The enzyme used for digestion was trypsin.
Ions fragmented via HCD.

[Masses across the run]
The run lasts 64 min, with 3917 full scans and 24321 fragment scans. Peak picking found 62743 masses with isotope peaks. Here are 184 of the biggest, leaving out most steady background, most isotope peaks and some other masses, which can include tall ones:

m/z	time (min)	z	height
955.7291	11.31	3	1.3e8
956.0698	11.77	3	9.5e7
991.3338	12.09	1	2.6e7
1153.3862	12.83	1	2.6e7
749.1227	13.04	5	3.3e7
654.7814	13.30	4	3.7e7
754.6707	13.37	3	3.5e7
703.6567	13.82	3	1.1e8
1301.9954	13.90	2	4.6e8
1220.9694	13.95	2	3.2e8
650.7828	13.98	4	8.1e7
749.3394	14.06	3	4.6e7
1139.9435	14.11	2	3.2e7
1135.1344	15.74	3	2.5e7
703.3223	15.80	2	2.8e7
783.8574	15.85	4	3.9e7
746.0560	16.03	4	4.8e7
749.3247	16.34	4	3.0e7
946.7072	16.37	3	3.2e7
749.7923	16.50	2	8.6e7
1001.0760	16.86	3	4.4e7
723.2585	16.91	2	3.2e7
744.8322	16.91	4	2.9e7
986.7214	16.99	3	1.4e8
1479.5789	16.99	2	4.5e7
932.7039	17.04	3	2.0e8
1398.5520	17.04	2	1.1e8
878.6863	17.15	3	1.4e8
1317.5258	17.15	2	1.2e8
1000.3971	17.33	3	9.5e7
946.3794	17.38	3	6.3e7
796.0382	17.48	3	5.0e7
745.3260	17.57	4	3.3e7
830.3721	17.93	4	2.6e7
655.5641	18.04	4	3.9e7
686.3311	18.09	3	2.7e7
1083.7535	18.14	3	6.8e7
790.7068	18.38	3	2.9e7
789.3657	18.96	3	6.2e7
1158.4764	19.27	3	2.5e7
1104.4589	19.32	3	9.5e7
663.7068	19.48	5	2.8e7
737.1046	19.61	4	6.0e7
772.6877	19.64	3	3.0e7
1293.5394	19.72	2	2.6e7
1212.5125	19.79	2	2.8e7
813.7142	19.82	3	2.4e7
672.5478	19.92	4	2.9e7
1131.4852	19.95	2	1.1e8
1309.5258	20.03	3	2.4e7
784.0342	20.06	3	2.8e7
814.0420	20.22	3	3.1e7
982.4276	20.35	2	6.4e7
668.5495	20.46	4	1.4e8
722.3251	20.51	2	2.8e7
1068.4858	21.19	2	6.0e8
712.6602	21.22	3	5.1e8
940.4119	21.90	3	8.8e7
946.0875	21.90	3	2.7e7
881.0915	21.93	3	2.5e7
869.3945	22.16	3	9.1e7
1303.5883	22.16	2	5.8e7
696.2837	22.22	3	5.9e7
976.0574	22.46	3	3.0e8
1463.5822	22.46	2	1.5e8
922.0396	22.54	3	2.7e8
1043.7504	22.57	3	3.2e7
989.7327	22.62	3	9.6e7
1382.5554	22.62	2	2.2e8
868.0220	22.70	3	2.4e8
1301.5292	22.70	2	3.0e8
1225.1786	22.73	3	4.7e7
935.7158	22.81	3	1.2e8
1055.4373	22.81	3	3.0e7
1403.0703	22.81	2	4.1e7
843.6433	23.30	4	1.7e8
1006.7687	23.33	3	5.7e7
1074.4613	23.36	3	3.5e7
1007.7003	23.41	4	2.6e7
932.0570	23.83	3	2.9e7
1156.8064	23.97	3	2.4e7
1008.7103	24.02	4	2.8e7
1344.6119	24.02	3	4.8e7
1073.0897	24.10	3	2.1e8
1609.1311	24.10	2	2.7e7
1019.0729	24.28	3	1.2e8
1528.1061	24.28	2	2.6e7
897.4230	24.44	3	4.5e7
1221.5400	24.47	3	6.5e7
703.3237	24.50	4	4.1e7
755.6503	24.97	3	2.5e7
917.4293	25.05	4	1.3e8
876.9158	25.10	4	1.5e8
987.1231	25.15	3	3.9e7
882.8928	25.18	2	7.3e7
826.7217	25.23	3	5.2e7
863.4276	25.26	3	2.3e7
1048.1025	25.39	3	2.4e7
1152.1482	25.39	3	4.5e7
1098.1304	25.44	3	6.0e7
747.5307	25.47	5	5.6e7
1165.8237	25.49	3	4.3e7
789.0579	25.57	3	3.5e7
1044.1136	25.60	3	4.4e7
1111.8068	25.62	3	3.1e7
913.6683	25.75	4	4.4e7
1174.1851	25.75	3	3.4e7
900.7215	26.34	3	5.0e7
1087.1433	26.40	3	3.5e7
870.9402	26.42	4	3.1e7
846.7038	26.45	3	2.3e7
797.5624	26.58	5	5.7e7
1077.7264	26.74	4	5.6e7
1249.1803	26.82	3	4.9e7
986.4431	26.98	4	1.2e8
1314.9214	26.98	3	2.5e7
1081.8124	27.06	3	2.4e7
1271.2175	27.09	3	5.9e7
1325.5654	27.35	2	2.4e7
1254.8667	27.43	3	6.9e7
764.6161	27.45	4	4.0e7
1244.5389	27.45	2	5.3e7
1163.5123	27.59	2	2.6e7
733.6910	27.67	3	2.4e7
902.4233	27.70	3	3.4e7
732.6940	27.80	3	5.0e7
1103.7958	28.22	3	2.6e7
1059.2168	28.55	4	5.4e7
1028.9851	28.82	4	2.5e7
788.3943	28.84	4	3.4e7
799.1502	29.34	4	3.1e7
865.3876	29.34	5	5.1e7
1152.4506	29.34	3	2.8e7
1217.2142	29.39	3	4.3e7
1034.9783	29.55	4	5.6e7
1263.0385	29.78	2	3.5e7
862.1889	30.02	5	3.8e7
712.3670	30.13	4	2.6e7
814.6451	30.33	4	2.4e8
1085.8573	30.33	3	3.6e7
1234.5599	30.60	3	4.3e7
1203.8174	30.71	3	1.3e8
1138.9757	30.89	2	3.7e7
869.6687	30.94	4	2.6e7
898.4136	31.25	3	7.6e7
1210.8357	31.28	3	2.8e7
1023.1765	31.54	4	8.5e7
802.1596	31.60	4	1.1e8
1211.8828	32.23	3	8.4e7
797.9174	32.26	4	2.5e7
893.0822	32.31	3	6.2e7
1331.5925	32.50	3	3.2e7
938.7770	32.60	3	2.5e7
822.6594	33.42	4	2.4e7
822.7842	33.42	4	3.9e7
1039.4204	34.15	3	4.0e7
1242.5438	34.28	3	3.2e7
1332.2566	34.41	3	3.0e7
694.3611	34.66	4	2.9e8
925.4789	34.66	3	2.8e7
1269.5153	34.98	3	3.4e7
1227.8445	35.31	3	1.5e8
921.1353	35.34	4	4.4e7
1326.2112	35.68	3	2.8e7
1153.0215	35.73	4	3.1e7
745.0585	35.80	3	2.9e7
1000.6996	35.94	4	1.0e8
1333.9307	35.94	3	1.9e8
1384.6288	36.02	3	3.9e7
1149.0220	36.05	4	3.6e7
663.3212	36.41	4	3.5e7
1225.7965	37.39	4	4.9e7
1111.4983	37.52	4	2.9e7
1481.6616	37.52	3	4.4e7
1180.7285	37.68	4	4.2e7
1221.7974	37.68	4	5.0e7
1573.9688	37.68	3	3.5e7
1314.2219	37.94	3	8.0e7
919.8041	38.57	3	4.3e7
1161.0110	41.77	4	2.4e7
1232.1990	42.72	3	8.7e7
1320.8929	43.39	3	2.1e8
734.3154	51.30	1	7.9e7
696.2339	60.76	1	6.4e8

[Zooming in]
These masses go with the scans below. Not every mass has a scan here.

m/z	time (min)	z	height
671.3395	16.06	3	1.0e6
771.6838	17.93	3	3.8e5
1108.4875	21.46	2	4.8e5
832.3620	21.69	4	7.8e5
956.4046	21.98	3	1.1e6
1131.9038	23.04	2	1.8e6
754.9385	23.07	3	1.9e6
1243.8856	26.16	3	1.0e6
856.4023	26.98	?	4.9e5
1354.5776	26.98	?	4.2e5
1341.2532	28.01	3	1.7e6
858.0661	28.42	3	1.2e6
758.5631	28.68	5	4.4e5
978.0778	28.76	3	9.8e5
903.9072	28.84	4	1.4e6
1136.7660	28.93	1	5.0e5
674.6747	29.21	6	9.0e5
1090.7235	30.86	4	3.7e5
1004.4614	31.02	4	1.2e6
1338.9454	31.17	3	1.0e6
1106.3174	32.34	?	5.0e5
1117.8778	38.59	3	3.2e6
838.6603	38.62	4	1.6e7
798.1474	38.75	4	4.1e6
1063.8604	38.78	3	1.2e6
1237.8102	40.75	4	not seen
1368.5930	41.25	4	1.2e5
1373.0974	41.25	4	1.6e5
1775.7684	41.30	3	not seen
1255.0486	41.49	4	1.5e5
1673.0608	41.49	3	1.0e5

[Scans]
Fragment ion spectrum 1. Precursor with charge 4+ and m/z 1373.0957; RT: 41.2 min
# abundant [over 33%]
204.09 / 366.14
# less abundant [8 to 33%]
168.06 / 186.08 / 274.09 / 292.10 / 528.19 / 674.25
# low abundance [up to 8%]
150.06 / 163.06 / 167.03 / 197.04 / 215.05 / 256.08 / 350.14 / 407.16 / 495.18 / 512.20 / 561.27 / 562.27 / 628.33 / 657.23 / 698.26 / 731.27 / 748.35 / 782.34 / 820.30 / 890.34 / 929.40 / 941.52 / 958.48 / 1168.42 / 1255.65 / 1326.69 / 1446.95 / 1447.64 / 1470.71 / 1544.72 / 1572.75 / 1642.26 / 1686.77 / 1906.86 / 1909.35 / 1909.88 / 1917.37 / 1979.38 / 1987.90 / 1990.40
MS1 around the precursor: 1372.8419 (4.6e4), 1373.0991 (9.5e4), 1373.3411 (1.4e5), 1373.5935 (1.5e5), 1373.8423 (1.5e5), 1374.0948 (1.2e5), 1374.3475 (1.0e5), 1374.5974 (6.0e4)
Best match: not identified

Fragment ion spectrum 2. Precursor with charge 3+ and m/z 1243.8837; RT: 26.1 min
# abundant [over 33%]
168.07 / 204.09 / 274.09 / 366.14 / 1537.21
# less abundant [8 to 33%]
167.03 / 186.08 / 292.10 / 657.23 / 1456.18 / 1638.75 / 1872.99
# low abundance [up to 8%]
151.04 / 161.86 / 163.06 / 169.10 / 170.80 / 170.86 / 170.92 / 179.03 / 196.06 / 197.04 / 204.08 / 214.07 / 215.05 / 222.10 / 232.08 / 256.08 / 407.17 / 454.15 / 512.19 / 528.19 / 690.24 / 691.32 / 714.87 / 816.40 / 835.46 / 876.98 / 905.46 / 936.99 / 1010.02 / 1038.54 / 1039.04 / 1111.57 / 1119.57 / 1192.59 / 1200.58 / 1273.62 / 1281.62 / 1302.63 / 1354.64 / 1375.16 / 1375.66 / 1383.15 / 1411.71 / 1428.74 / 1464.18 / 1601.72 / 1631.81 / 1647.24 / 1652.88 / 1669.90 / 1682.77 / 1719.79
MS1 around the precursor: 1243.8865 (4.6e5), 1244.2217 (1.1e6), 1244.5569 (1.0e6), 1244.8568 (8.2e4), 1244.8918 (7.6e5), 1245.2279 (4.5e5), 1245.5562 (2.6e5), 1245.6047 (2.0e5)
Best match: KIPAIN(+2059.73)QTITEANEK (confidence 90%)
Peaks accounted for: 691.32 -> y6 | 905.46 -> y8 | 1428.74 -> y13 | 714.87 -> y13++ | 1411.71 -> y13-NH3 | 168.07 -> HexNAc-2H2O oxonium | 186.08 -> HexNAc-H2O oxonium | 204.09 -> HexNAc oxonium | 274.09 -> NeuAc-H2O oxonium | 292.10 -> NeuAc oxonium | 366.14 -> HexHexNAc oxonium | 512.19 -> HexHexNAcFuc oxonium | 528.19 -> Hex2HexNAc oxonium | 657.23 -> HexHexNAcNeuAc oxonium | 835.46 -> Y0++ | 936.99 -> Y1++ | 1010.02 -> Y1+Fuc++ | 1038.54 -> Y2++ | 1111.57 -> Y2+Fuc++ | 1119.57 -> Y3++ | 1200.58 -> Y4++ | 1281.62 -> Y5++ | 1669.90 -> Y0 | 1872.99 -> Y1 | 169.10 -> int PA | 1039.04 -> Y2++ isotope

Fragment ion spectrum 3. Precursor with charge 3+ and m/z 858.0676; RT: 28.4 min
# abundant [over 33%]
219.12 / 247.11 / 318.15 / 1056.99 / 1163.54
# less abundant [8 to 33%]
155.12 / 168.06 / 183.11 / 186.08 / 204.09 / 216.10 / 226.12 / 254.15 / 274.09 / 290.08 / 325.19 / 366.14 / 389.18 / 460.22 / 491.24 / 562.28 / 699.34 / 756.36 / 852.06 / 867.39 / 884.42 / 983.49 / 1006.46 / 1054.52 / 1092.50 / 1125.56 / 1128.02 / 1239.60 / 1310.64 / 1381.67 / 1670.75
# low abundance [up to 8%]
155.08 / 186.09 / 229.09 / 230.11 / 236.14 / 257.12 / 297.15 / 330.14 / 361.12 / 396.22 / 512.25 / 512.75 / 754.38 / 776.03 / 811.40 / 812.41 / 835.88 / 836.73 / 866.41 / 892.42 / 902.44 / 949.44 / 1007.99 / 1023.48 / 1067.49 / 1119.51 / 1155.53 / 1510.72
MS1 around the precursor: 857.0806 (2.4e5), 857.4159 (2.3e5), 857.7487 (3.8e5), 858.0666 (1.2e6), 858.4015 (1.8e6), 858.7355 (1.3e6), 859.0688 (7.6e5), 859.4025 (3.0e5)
Best match: M(+15.99)VAAATNNLC(+57.02)EAANAAVQGHASQEK (confidence 99%)
Peaks accounted for: 491.24 -> y4 | 562.28 -> y5 | 699.34 -> y6 | 756.36 -> y7 | 884.42 -> y8 | 983.49 -> y9 | 1054.52 -> y10 | 1125.56 -> y11 | 1239.60 -> y12 | 1310.64 -> y13 | 1381.67 -> y14 | 1510.72 -> y15 | 1670.75 -> y16 | 835.88 -> y16++ | 892.42 -> y17++ | 949.44 -> y18++ | 1006.46 -> y19++ | 1056.99 -> y20++ | 1092.50 -> y21++ | 1128.02 -> y22++ | 1163.54 -> y23++ | 776.03 -> y23+++ | 247.11 -> b2 | 318.15 -> b3 | 389.18 -> b4 | 460.22 -> b5 | 902.44 -> b9 | 866.41 -> y8-H2O | 867.39 -> y8-NH3 | 1119.51 -> y22-NH3++ | 183.11 -> b2-CH4SO | 254.15 -> b3-CH4SO | 325.19 -> b4-CH4SO | 396.22 -> b5-CH4SO | 219.12 -> a2 | 836.73 -> precursor-CH4SO+++ | 852.06 -> precursor-H2O+++ | 186.09 -> int AN | 216.10 -> int TN | 229.09 -> int NN | 257.12 -> int AAN | 290.08 -> int C(+57.02)E | 330.14 -> int TNN | 361.12 -> int C(+57.02)EA

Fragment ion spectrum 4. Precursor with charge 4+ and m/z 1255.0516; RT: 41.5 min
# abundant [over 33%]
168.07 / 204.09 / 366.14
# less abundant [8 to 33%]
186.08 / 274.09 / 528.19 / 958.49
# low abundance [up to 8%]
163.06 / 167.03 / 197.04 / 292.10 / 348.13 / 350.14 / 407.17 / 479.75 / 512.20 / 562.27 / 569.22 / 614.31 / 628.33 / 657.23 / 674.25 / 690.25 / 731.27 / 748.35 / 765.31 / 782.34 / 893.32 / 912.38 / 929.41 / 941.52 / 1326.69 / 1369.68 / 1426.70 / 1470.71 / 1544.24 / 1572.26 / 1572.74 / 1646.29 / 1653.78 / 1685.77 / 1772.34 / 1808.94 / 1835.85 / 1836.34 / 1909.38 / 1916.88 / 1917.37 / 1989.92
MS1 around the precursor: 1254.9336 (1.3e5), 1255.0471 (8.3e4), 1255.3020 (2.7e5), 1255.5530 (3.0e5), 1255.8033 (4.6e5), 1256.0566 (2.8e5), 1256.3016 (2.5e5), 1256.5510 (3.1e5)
Best match: NPNNDQVFPNGTLAPSIPIWGGSWR with an N-glycan of about 2280 Da, composition not settled (confidence 90%)
Peaks accounted for: 562.27 -> y5 | 748.35 -> y6 | 958.49 -> y8 | 479.75 -> y8++ | 628.33 -> y11++ | 1326.69 -> y12 | 1808.94 -> y17 | 782.34 -> b7 | 929.41 -> b8 | 765.31 -> b7-NH3 | 912.38 -> b8-NH3 | 168.07 -> HexNAc-2H2O oxonium | 186.08 -> HexNAc-H2O oxonium | 204.09 -> HexNAc oxonium | 366.14 -> HexHexNAc oxonium | 512.20 -> HexHexNAcFuc oxonium | 528.19 -> Hex2HexNAc oxonium | 1470.71 -> Y1++ | 1572.26 -> Y2++

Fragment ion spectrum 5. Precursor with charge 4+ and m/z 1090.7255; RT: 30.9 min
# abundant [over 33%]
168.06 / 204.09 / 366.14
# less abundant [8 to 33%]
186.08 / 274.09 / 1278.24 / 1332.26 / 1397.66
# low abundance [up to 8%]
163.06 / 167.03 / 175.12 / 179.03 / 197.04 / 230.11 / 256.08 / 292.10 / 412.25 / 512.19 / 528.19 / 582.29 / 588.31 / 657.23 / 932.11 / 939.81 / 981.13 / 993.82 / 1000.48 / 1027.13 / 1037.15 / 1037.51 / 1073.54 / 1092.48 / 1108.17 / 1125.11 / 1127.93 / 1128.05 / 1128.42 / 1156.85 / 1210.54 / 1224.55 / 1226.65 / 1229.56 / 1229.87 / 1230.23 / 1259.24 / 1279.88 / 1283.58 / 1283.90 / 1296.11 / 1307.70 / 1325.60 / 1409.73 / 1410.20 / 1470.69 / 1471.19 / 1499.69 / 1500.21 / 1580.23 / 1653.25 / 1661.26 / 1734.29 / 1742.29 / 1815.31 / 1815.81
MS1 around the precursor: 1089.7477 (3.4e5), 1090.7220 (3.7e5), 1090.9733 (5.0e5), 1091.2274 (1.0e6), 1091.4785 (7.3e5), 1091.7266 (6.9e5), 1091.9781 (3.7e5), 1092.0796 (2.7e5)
Best match: no peptide assigned

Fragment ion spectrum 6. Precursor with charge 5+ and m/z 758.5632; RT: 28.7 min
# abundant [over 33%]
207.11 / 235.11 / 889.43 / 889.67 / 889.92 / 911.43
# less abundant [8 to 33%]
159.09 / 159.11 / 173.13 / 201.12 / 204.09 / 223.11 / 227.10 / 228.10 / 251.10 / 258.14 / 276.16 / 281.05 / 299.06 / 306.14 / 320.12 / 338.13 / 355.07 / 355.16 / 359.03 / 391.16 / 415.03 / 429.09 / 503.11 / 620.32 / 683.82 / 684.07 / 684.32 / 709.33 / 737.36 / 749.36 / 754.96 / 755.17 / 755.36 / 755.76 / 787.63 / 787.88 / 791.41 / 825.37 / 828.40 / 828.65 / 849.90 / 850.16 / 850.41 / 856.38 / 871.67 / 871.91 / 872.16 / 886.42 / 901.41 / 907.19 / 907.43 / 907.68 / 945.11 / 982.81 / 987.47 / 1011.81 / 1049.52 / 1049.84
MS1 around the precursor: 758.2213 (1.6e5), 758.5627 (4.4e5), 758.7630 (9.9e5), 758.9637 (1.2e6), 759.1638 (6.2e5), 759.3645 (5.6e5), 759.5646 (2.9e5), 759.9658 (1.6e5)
Best match: YAASSYLSLTPEQWKSHKSYSC(+57.02)QVTHEGSTVEK (confidence 90%)
Peaks accounted for: 276.16 -> y2 | 620.32 -> y6 | 749.36 -> y7 | 886.42 -> y8 | 987.47 -> y9 | 856.38 -> y15++ | 911.43 -> y23+++ | 945.11 -> y24+++ | 982.81 -> y25+++ | 1011.81 -> y26+++ | 235.11 -> b2 | 306.14 -> b3 | 258.14 -> y2-H2O | 825.37 -> b8-H2O | 207.11 -> a2 | 754.96 -> precursor-H2O^5 | 320.12 -> int SSY-H2O | 338.13 -> int SSY | 355.16 -> int PEQ | 159.09 -> W immonium

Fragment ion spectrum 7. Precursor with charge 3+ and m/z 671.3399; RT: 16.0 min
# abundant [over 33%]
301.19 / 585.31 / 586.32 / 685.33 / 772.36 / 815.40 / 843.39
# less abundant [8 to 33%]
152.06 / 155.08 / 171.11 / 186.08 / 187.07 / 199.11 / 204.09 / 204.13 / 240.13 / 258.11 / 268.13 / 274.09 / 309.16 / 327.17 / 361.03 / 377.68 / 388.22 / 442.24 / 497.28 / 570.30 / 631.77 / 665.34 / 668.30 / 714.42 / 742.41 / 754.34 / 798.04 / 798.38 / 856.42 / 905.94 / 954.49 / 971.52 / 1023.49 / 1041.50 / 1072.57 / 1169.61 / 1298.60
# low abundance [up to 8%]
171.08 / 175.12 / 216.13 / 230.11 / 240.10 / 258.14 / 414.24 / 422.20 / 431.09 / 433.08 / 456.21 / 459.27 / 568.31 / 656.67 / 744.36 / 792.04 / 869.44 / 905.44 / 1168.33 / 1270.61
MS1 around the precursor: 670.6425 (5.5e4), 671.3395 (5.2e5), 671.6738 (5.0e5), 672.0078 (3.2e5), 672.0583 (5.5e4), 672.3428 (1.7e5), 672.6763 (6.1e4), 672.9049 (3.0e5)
Best match: RVGEQDSAPTQEKPTSPGK (confidence 99%)
Peaks accounted for: 204.13 -> y2 | 301.19 -> y3 | 388.22 -> y4 | 586.32 -> y6 | 714.42 -> y7 | 971.52 -> y9 | 1072.57 -> y10 | 1169.61 -> y11 | 585.31 -> y11++ | 442.24 -> b4 | 570.30 -> b5 | 685.33 -> b6 | 772.36 -> b7 | 843.39 -> b8 | 422.20 -> b8++ | 1041.50 -> b10 | 1298.60 -> b12 | 856.42 -> b16++ | 568.31 -> y6-H2O | 954.49 -> y9-NH3 | 668.30 -> b6-NH3 | 754.34 -> b7-H2O | 377.68 -> b7-H2O++ | 1023.49 -> b10-H2O | 744.36 -> a7 | 815.40 -> a8 | 1270.61 -> a12 | 665.34 -> precursor-H2O+++ | 155.08 -> int PG | 171.11 -> int PT-CO | 187.07 -> int GE | 199.11 -> int PT | 230.11 -> int TQ | 240.10 -> int EQ-H2O | 240.13 -> int EK-H2O | 258.11 -> int EQ | 258.14 -> int EK | 309.16 -> int PTQ-H2O | 327.17 -> int PTQ | 456.21 -> int PTQE

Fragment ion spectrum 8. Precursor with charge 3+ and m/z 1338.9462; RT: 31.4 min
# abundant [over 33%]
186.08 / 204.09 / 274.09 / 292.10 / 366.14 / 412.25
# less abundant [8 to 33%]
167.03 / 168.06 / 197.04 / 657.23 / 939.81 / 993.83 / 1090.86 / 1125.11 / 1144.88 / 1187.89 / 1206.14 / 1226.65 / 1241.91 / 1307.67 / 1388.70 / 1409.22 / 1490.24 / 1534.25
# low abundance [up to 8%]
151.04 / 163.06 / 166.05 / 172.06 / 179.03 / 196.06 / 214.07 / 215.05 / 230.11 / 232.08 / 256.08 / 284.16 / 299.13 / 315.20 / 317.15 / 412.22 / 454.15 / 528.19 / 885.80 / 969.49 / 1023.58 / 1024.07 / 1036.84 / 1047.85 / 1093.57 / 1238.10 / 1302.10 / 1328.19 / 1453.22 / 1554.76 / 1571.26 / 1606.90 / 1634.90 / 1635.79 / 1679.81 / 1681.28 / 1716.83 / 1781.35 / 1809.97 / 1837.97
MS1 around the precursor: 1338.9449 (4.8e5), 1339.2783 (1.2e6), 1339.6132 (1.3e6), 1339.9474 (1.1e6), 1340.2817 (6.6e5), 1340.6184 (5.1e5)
Best match: no confident match

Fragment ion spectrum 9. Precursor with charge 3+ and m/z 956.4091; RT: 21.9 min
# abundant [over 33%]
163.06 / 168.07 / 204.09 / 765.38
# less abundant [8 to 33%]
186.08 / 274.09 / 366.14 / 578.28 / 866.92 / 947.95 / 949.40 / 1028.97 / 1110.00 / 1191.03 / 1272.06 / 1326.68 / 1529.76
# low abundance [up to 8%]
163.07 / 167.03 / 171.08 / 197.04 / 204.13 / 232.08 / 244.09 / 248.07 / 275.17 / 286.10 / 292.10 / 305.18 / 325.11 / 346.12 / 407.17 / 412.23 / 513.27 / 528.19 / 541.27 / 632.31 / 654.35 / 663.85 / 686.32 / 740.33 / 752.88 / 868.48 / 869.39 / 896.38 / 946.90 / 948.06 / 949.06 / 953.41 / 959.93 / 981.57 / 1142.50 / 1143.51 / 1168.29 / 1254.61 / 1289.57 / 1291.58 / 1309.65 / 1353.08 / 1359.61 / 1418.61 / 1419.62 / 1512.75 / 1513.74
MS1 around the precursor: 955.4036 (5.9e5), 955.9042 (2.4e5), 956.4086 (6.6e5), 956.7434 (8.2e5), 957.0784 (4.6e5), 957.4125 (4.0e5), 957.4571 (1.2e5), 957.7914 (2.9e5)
Best match: C(+57.02)ANITIIEHQK plus an N-glycan near 1541 Da; its composition is open (confidence 90%)
Peaks accounted for: 275.17 -> y2 | 412.23 -> y3 | 541.27 -> y4 | 654.35 -> y5 | 868.48 -> y7 | 981.57 -> y8 | 232.08 -> b2 | 346.12 -> b3 | 168.07 -> HexNAc-2H2O oxonium | 186.08 -> HexNAc-H2O oxonium | 204.09 -> HexNAc oxonium | 366.14 -> HexHexNAc oxonium | 528.19 -> Hex2HexNAc oxonium | 578.28 -> Y2+++ | 632.31 -> Y3+++ | 663.85 -> Y0++ | 686.32 -> Y4+++ | 740.33 -> Y5+++ | 765.38 -> Y1++ | 866.92 -> Y2++ | 947.95 -> Y3++ | 1028.97 -> Y4++ | 1110.00 -> Y5++ | 1326.68 -> Y0 | 1529.76 -> Y1

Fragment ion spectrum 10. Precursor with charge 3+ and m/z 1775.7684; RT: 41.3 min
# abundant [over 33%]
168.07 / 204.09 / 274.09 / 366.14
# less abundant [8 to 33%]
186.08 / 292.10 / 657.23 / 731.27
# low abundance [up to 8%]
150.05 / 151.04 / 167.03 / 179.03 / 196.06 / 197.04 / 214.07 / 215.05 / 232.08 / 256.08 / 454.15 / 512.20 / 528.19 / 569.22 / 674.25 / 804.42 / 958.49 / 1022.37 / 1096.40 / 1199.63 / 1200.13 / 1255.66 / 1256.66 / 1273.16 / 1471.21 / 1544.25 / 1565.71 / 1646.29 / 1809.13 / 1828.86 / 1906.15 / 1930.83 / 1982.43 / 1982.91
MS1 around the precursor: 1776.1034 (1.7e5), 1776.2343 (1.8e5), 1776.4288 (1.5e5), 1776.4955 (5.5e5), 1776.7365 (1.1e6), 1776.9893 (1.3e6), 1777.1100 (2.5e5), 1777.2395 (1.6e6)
Best match: no reliable match

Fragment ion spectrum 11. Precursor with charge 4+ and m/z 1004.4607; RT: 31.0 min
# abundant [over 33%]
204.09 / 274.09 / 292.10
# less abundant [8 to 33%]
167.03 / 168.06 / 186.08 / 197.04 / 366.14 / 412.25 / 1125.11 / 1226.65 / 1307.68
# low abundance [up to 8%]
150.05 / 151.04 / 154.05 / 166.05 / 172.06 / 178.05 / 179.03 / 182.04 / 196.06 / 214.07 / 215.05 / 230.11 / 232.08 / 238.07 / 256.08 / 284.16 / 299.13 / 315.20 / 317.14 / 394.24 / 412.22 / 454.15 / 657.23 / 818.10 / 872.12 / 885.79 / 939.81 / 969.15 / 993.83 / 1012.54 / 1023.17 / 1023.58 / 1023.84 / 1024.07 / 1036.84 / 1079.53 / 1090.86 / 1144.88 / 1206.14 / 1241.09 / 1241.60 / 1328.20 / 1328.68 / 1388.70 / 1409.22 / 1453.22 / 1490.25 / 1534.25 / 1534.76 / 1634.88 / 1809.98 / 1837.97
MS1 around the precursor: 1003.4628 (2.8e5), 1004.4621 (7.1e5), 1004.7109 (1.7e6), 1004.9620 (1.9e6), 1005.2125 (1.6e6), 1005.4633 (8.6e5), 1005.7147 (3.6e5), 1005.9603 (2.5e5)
Best match: none found

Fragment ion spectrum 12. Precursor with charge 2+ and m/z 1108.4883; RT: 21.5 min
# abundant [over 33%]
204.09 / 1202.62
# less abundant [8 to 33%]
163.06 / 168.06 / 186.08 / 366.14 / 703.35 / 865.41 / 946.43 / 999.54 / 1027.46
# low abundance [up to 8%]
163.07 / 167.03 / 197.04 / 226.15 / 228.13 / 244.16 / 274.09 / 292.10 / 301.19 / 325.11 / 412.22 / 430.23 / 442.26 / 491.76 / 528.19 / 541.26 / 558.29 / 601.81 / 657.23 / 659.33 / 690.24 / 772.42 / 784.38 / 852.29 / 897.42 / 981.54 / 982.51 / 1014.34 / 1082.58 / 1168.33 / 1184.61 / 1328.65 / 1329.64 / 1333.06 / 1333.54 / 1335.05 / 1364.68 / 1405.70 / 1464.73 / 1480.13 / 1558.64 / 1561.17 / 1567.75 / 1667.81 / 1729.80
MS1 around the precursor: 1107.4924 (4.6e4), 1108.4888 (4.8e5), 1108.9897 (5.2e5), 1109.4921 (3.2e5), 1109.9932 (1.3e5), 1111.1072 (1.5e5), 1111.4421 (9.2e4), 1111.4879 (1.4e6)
Best match: LNITQEGPK plus an N-glycan near 1216 Da; its composition is open (confidence 90%)
Peaks accounted for: 244.16 -> y2 | 301.19 -> y3 | 430.23 -> y4 | 558.29 -> y5 | 659.33 -> y6 | 772.42 -> y7 | 228.13 -> b2 | 442.26 -> b4 | 226.15 -> y2-H2O | 412.22 -> y4-H2O | 541.26 -> y5-NH3 | 168.06 -> HexNAc-2H2O oxonium | 186.08 -> HexNAc-H2O oxonium | 204.09 -> HexNAc oxonium | 366.14 -> HexHexNAc oxonium | 528.19 -> Hex2HexNAc oxonium | 601.81 -> Y1++ | 703.35 -> Y2++ | 784.38 -> Y3++ | 865.41 -> Y4++ | 946.43 -> Y5++ | 999.54 -> Y0 | 1202.62 -> Y1 | 1405.70 -> Y2 | 1567.75 -> Y3 | 1729.80 -> Y4

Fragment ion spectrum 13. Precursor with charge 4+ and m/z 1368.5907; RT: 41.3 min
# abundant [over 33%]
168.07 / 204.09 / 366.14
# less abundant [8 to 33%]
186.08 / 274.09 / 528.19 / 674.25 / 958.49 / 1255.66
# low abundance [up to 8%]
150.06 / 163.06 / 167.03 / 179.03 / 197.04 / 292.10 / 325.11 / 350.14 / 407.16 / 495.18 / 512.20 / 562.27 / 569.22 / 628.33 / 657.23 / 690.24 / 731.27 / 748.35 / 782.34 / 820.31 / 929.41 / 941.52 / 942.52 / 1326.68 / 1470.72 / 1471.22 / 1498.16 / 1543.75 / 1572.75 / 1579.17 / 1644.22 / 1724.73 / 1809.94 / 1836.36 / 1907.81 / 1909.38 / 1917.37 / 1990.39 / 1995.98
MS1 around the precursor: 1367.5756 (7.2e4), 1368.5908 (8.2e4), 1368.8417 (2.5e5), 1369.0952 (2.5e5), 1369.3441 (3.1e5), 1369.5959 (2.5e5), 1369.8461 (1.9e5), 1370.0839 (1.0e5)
Best match: NPNNDQVFPNGTLAPSIPIWGGSWR, glycosylated (about 2733 Da of glycan, composition uncertain), taking the precursor as the M+1 isotope peak (confidence 90%)
Peaks accounted for: 562.27 -> y5 | 748.35 -> y6 | 958.49 -> y8 | 1255.66 -> y11 | 628.33 -> y11++ | 1326.68 -> y12 | 782.34 -> b7 | 929.41 -> b8 | 168.07 -> HexNAc-2H2O oxonium | 186.08 -> HexNAc-H2O oxonium | 204.09 -> HexNAc oxonium | 274.09 -> NeuAc-H2O oxonium | 292.10 -> NeuAc oxonium | 366.14 -> HexHexNAc oxonium | 512.20 -> HexHexNAcFuc oxonium | 528.19 -> Hex2HexNAc oxonium | 657.23 -> HexHexNAcNeuAc oxonium | 1470.72 -> Y1++ | 1543.75 -> Y1+Fuc++ | 1471.22 -> Y1++ isotope

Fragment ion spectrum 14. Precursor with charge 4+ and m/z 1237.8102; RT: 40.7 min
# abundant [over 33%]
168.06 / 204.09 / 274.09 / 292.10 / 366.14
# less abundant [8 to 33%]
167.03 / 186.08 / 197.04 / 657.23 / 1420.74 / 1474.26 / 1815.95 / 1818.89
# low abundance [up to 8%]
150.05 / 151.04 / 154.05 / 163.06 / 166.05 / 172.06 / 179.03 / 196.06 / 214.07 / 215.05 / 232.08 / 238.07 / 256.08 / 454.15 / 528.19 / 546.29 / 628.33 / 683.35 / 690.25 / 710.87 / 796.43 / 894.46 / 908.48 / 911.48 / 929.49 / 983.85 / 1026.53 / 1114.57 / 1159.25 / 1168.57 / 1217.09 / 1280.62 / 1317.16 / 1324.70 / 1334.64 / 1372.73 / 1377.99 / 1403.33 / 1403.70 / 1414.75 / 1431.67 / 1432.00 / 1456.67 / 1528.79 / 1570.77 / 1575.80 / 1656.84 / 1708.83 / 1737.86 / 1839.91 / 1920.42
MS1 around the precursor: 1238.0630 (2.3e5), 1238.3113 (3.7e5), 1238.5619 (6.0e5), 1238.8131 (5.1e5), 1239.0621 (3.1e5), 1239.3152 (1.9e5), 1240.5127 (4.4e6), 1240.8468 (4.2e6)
Best match: unknown

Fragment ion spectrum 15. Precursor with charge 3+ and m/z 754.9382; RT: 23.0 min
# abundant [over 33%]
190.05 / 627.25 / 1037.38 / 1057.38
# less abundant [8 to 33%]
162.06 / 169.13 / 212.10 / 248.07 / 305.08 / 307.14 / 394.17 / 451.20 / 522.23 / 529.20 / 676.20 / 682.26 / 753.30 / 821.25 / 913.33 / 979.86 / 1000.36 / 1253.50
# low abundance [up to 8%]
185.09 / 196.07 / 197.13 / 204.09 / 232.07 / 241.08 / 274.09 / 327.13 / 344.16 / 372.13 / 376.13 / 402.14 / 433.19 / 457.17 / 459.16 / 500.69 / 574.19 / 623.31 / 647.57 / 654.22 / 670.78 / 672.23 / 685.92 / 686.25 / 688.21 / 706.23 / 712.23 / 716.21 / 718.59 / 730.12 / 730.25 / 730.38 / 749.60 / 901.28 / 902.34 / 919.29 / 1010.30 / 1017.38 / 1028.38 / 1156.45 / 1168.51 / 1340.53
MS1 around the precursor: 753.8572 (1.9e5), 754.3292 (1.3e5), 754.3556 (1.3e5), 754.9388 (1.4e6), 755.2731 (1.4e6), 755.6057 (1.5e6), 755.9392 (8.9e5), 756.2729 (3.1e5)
Best match: (+42.01)-M(+15.99)DPNC(+57.02)SC(+57.02)SPVGSC(+57.02)AC(+57.02)AGSC(+57.02)K (confidence 99%)
Peaks accounted for: 307.14 -> y2 | 394.17 -> y3 | 451.20 -> y4 | 522.23 -> y5 | 682.26 -> y6 | 753.30 -> y7 | 913.33 -> y8 | 457.17 -> y8++ | 1000.36 -> y9 | 500.69 -> y9++ | 1057.38 -> y10 | 529.20 -> y10++ | 1156.45 -> y11 | 1253.50 -> y12 | 627.25 -> y12++ | 1340.53 -> y13 | 670.78 -> y13++ | 979.86 -> y18++ | 1037.38 -> y19++ | 190.05 -> b1 | 305.08 -> b2 | 402.14 -> b3 | 676.20 -> b5 | 1010.30 -> b8 | 433.19 -> y4-H2O | 1028.38 -> y19-H2O++ | 241.08 -> b2-CH4SO | 162.06 -> a1 | 169.13 -> int PV-CO | 185.09 -> int SP | 197.13 -> int PV | 212.10 -> int PN | 232.07 -> int C(+57.02)A | 248.07 -> int C(+57.02)S | 327.13 -> int DPN | 372.13 -> int PNC(+57.02) | 376.13 -> int GSC(+57.02)A | 459.16 -> int PNC(+57.02)S | 706.23 -> int PNC(+57.02)SC(+57.02)S

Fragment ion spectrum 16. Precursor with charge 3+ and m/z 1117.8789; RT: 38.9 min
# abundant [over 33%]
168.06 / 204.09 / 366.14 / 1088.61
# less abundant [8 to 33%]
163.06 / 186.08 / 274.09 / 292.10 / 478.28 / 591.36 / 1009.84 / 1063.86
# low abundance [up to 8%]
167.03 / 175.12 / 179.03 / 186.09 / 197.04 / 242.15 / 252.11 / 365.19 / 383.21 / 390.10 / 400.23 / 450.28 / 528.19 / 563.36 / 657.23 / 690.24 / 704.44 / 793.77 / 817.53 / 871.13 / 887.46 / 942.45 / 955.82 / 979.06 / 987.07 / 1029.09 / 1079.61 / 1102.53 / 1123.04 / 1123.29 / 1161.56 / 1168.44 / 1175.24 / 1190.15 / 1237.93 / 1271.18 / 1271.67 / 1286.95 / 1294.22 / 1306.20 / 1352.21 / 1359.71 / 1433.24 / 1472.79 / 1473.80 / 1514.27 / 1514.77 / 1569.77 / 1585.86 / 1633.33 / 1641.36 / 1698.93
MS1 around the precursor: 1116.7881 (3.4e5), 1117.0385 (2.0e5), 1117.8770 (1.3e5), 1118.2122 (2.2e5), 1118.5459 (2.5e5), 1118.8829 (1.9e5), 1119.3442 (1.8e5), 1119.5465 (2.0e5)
Best match: ILNHLLLFVNQTLAAHR, glycosylated (about 1378 Da of glycan, composition uncertain) (confidence 90%)
Peaks accounted for: 175.12 -> y1 | 383.21 -> y3 | 478.28 -> b4 | 591.36 -> b5 | 704.44 -> b6 | 817.53 -> b7 | 450.28 -> a4 | 563.36 -> a5 | 168.06 -> HexNAc-2H2O oxonium | 186.08 -> HexNAc-H2O oxonium | 204.09 -> HexNAc oxonium | 366.14 -> HexHexNAc oxonium | 528.19 -> Hex2HexNAc oxonium | 793.77 -> Y2+++ | 955.82 -> Y5+++ | 987.07 -> Y0++ | 1088.61 -> Y1++ | 1190.15 -> Y2++ | 1271.18 -> Y3++ | 1352.21 -> Y4++ | 1433.24 -> Y5++ | 252.11 -> int NH | 365.19 -> int LNH | 1271.67 -> Y3++ isotope

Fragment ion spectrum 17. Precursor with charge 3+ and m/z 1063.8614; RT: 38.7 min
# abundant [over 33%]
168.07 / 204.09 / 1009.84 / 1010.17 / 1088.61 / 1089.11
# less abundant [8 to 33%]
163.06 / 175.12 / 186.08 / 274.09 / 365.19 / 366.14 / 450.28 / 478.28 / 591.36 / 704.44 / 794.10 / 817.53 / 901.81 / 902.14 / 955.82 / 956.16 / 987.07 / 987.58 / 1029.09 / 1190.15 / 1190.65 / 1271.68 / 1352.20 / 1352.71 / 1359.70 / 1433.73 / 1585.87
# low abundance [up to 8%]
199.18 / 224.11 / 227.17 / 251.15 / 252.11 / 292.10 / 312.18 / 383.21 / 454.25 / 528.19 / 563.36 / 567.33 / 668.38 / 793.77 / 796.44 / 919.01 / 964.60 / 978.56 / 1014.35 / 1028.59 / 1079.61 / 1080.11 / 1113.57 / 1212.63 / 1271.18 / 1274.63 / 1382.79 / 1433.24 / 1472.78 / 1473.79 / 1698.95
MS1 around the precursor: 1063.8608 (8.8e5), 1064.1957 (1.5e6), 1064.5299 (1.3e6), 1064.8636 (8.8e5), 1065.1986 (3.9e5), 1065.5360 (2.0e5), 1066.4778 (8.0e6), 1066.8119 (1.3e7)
Best match: ILNHLLLFVNQTLAAHR with an N-glycan of about 1216 Da, composition not settled (confidence 90%)
Peaks accounted for: 175.12 -> y1 | 312.18 -> y2 | 383.21 -> y3 | 454.25 -> y4 | 567.33 -> y5 | 668.38 -> y6 | 796.44 -> y7 | 1382.79 -> y12 | 227.17 -> b2 | 478.28 -> b4 | 591.36 -> b5 | 704.44 -> b6 | 817.53 -> b7 | 964.60 -> b8 | 199.18 -> a2 | 450.28 -> a4 | 563.36 -> a5 | 168.07 -> HexNAc-2H2O oxonium | 186.08 -> HexNAc-H2O oxonium | 204.09 -> HexNAc oxonium | 366.14 -> HexHexNAc oxonium | 528.19 -> Hex2HexNAc oxonium | 793.77 -> Y2+++ | 901.81 -> Y4+++ | 955.82 -> Y5+++ | 987.07 -> Y0++ | 1088.61 -> Y1++ | 1190.15 -> Y2++ | 1271.18 -> Y3++ | 1352.20 -> Y4++ | 1433.24 -> Y5++ | 224.11 -> int NH-CO | 251.15 -> int HL | 252.11 -> int NH | 365.19 -> int LNH | 794.10 -> Y2+++ isotope | 902.14 -> Y4+++ isotope | 956.16 -> Y5+++ isotope | 987.58 -> Y0++ isotope | 1089.11 -> Y1++ isotope | 1190.65 -> Y2++ isotope | 1271.68 -> Y3++ isotope | 1352.71 -> Y4++ isotope | 1433.73 -> Y5++ isotope

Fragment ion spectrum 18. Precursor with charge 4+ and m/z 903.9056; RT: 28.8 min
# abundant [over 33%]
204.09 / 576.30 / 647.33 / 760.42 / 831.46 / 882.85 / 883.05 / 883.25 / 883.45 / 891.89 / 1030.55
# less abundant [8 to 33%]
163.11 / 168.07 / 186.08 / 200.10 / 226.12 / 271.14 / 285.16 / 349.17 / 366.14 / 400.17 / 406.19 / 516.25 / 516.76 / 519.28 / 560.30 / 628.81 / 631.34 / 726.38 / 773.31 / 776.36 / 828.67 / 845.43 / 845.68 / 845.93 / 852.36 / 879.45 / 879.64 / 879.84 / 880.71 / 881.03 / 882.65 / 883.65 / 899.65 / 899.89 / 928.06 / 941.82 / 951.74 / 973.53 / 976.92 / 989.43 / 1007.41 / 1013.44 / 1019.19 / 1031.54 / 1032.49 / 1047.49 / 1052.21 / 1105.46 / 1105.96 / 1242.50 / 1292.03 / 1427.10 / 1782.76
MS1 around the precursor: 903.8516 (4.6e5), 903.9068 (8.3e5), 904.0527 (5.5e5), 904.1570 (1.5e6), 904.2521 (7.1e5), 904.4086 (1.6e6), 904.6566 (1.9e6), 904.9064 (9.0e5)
Best match: unidentified

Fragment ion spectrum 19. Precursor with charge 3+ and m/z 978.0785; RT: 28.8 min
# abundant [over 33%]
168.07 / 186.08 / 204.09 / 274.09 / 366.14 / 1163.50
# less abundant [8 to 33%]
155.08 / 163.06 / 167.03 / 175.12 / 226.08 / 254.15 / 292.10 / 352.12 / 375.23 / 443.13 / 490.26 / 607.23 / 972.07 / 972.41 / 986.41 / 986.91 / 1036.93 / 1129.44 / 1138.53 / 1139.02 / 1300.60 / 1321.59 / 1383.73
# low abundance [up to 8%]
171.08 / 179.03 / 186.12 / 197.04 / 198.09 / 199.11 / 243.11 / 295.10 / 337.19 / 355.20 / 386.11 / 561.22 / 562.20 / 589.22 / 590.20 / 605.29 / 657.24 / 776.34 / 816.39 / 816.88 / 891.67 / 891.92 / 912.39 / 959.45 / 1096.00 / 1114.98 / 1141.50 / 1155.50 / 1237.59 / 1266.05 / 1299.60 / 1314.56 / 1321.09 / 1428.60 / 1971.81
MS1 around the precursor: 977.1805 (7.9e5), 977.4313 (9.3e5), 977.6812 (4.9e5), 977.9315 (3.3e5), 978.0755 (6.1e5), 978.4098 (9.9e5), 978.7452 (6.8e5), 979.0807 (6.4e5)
Best match: QNC(+57.02)GFPGVTPSQC(+57.02)ANK(+57.02)GC(+57.02)C(+57.02)FDDTVR (confidence 90%)
Peaks accounted for: 175.12 -> y1 | 375.23 -> y3 | 490.26 -> y4 | 605.29 -> y5 | 912.39 -> y7 | 1129.44 -> y9 | 1314.56 -> y10 | 1428.60 -> y11 | 1971.81 -> y16 | 986.41 -> y16++ | 1036.93 -> y17++ | 1114.98 -> y19++ | 1163.50 -> y20++ | 243.11 -> b2 | 607.23 -> b5 | 226.08 -> b2-NH3 | 386.11 -> b3-NH3 | 443.13 -> b4-NH3 | 589.22 -> b5-H2O | 590.20 -> b5-NH3 | 972.07 -> precursor-H2O+++ | 972.41 -> precursor-NH3+++ | 254.15 -> int PGV | 355.20 -> int PGVT | 986.91 -> y16++ isotope

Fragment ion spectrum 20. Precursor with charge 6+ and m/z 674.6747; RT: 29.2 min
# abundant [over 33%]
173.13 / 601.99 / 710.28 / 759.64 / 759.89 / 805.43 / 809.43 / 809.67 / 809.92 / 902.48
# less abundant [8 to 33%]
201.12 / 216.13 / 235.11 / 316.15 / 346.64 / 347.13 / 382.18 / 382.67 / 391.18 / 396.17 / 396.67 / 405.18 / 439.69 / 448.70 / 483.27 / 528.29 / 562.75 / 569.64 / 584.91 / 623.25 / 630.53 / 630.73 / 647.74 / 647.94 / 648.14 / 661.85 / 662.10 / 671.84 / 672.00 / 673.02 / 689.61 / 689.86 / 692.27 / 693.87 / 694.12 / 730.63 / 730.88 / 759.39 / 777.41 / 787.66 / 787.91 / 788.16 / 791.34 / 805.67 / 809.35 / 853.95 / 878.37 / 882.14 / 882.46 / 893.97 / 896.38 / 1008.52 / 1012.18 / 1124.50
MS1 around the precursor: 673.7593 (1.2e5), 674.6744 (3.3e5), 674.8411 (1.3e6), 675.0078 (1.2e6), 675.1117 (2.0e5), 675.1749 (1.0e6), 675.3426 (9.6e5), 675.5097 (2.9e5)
Best match: GAHGEGNSVSLDFQNSLVSKPDPPPSQNKPATFRPPNR (confidence 90%)
Peaks accounted for: 483.27 -> y4 | 528.29 -> y9++ | 805.43 -> y14++ | 853.95 -> y15++ | 569.64 -> y15+++ | 902.48 -> y16++ | 601.99 -> y16+++ | 1008.52 -> y18++ | 777.41 -> y21+++ | 882.14 -> y24+++ | 1012.18 -> y27+++ | 623.25 -> b7 | 710.28 -> b8 | 809.35 -> b9 | 405.18 -> b9++ | 896.38 -> b10 | 448.70 -> b10++ | 1124.50 -> b12 | 562.75 -> b12++ | 893.97 -> y16-NH3++ | 692.27 -> b8-H2O | 346.64 -> b8-H2O++ | 347.13 -> b8-NH3++ | 791.34 -> b9-H2O | 396.17 -> b9-H2O++ | 396.67 -> b9-NH3++ | 878.37 -> b10-H2O | 439.69 -> b10-H2O++ | 671.84 -> precursor-NH3^6 | 173.13 -> int SL-CO | 201.12 -> int SL | 216.13 -> int SK | 316.15 -> int SLD | 672.00 -> precursor-NH3^6 isotope | 882.46 -> y24+++ isotope

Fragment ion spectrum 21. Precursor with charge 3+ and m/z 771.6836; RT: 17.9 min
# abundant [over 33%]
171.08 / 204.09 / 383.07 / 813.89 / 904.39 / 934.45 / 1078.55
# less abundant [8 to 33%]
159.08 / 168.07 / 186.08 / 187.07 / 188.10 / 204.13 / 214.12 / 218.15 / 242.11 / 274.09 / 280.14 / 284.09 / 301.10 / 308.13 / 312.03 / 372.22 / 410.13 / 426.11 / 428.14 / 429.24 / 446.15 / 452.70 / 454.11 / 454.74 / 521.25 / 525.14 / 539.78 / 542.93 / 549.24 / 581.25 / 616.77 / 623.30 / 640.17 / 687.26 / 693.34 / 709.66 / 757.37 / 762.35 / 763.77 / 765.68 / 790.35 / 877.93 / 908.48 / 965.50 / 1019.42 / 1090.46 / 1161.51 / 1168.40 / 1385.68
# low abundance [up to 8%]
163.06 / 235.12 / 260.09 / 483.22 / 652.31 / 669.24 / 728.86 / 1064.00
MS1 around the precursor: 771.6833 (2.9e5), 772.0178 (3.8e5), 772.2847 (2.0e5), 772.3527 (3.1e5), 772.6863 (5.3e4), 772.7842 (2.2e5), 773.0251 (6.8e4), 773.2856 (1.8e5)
Best match: EGPSGSGDSQLSASSRSESGRM(+15.99)K (confidence 35%)
Peaks accounted for: 813.89 -> y15++ | 1064.00 -> y21++ | 709.66 -> y21+++ | 187.07 -> b2 | 687.26 -> b8 | 934.45 -> y18-H2O++ | 669.24 -> b8-H2O | 159.08 -> a2 | 765.68 -> precursor-H2O+++ | 242.11 -> int GPS | 260.09 -> int SGD

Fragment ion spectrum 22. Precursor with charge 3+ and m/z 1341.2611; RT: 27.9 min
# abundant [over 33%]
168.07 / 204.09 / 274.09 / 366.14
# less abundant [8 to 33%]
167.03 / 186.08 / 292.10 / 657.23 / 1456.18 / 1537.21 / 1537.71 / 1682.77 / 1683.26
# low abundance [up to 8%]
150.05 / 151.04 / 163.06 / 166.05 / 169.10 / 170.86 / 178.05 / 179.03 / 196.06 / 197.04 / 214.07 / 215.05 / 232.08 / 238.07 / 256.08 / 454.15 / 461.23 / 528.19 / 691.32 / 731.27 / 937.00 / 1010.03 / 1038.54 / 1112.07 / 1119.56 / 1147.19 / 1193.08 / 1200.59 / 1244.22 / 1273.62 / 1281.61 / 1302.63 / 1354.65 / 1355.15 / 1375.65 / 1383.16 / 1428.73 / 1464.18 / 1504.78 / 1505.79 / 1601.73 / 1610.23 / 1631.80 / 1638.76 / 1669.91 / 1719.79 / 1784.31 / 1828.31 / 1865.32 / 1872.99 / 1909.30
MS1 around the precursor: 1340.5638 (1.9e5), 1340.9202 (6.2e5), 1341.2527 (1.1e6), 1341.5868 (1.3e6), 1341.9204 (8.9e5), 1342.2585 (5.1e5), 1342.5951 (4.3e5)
Best match: KIPAIN(+2350.83)QTITEANEK as its M+1 isotope (confidence 90%)
Peaks accounted for: 461.23 -> y4 | 691.32 -> y6 | 1428.73 -> y13 | 1505.79 -> b14-H2O | 168.07 -> HexNAc-2H2O oxonium | 186.08 -> HexNAc-H2O oxonium | 204.09 -> HexNAc oxonium | 274.09 -> NeuAc-H2O oxonium | 292.10 -> NeuAc oxonium | 366.14 -> HexHexNAc oxonium | 528.19 -> Hex2HexNAc oxonium | 657.23 -> HexHexNAcNeuAc oxonium | 937.00 -> Y1++ | 1010.03 -> Y1+Fuc++ | 1038.54 -> Y2++ | 1119.56 -> Y3++ | 1200.59 -> Y4++ | 1281.61 -> Y5++ | 1669.91 -> Y0 | 1872.99 -> Y1 | 169.10 -> int PA

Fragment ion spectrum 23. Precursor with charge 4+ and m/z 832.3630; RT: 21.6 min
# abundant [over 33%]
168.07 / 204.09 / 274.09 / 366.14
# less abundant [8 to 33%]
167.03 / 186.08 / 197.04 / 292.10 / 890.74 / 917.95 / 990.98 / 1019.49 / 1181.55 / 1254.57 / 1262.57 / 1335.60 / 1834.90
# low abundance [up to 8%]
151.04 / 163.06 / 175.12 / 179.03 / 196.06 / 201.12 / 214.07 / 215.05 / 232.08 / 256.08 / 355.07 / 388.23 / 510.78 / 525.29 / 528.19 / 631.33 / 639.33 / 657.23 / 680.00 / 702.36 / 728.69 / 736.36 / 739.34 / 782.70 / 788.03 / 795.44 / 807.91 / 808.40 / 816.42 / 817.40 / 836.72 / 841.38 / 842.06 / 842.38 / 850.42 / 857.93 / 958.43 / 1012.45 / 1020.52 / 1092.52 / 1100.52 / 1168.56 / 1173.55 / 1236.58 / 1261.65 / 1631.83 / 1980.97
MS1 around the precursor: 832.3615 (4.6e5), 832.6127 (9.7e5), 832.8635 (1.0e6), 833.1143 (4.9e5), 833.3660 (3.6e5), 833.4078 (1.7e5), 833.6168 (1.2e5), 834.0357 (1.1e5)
Best match: DLGPTLAN(+1694.60)STHHNVR (confidence 90%)
Peaks accounted for: 175.12 -> y1 | 388.23 -> y3 | 525.29 -> y4 | 850.42 -> y7 | 702.36 -> y13++ | 201.12 -> a2 | 168.07 -> HexNAc-2H2O oxonium | 186.08 -> HexNAc-H2O oxonium | 204.09 -> HexNAc oxonium | 274.09 -> NeuAc-H2O oxonium | 292.10 -> NeuAc oxonium | 366.14 -> HexHexNAc oxonium | 528.19 -> Hex2HexNAc oxonium | 657.23 -> HexHexNAcNeuAc oxonium | 680.00 -> Y2+++ | 728.69 -> Y2+Fuc+++ | 788.03 -> Y4+++ | 816.42 -> Y0++ | 842.06 -> Y5+++ | 917.95 -> Y1++ | 990.98 -> Y1+Fuc++ | 1019.49 -> Y2++ | 1092.52 -> Y2+Fuc++ | 1100.52 -> Y3++ | 1181.55 -> Y4++ | 1262.57 -> Y5++ | 1631.83 -> Y0 | 1834.90 -> Y1 | 1980.97 -> Y1+Fuc

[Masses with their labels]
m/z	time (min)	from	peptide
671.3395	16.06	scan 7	RVGEQDSAPTQEKPTSPGK
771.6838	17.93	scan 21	EGPSGSGDSQLSASSRSESGRM(+15.99)K (only a guess)
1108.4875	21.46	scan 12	LNITQEGPK, glycosylated (about 1216 Da of glycan, composition uncertain)
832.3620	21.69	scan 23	DLGPTLAN(+1694.60)STHHNVR
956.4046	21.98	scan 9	C(+57.02)ANITIIEHQK carrying about 1541 Da of N-glycan of unsettled composition
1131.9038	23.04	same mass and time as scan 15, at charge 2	(+42.01)-M(+15.99)DPNC(+57.02)SC(+57.02)SPVGSC(+57.02)AC(+57.02)AGSC(+57.02)K
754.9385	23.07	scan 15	(+42.01)-M(+15.99)DPNC(+57.02)SC(+57.02)SPVGSC(+57.02)AC(+57.02)AGSC(+57.02)K
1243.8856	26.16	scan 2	KIPAIN(+2059.73)QTITEANEK
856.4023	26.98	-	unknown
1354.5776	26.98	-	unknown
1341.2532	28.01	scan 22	KIPAIN(+2350.83)QTITEANEK as its M+1 isotope
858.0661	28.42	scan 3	M(+15.99)VAAATNNLC(+57.02)EAANAAVQGHASQEK
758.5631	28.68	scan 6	YAASSYLSLTPEQWKSHKSYSC(+57.02)QVTHEGSTVEK
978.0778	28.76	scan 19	QNC(+57.02)GFPGVTPSQC(+57.02)ANK(+57.02)GC(+57.02)C(+57.02)FDDTVR
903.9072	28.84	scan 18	unknown
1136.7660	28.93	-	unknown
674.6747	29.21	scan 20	GAHGEGNSVSLDFQNSLVSKPDPPPSQNKPATFRPPNR
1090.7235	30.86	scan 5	unknown
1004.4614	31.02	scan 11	unknown
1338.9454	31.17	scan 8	unknown
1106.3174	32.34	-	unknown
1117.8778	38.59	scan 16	ILNHLLLFVNQTLAAHR carrying about 1378 Da of N-glycan of unsettled composition
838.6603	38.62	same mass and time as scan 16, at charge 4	ILNHLLLFVNQTLAAHR carrying about 1378 Da of N-glycan of unsettled composition
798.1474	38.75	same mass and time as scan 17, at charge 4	ILNHLLLFVNQTLAAHR with an N-glycan of about 1216 Da, composition not settled
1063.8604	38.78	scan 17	ILNHLLLFVNQTLAAHR with an N-glycan of about 1216 Da, composition not settled
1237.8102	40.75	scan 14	unknown
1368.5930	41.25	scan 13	NPNNDQVFPNGTLAPSIPIWGGSWR plus an N-glycan near 2733 Da; its composition is open, taking the precursor as the M+1 isotope peak
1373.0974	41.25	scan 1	unknown
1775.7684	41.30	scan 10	unknown
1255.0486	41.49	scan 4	NPNNDQVFPNGTLAPSIPIWGGSWR with an N-glycan of about 2280 Da, composition not settled
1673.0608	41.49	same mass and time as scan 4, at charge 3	NPNNDQVFPNGTLAPSIPIWGGSWR with an N-glycan of about 2280 Da, composition not settled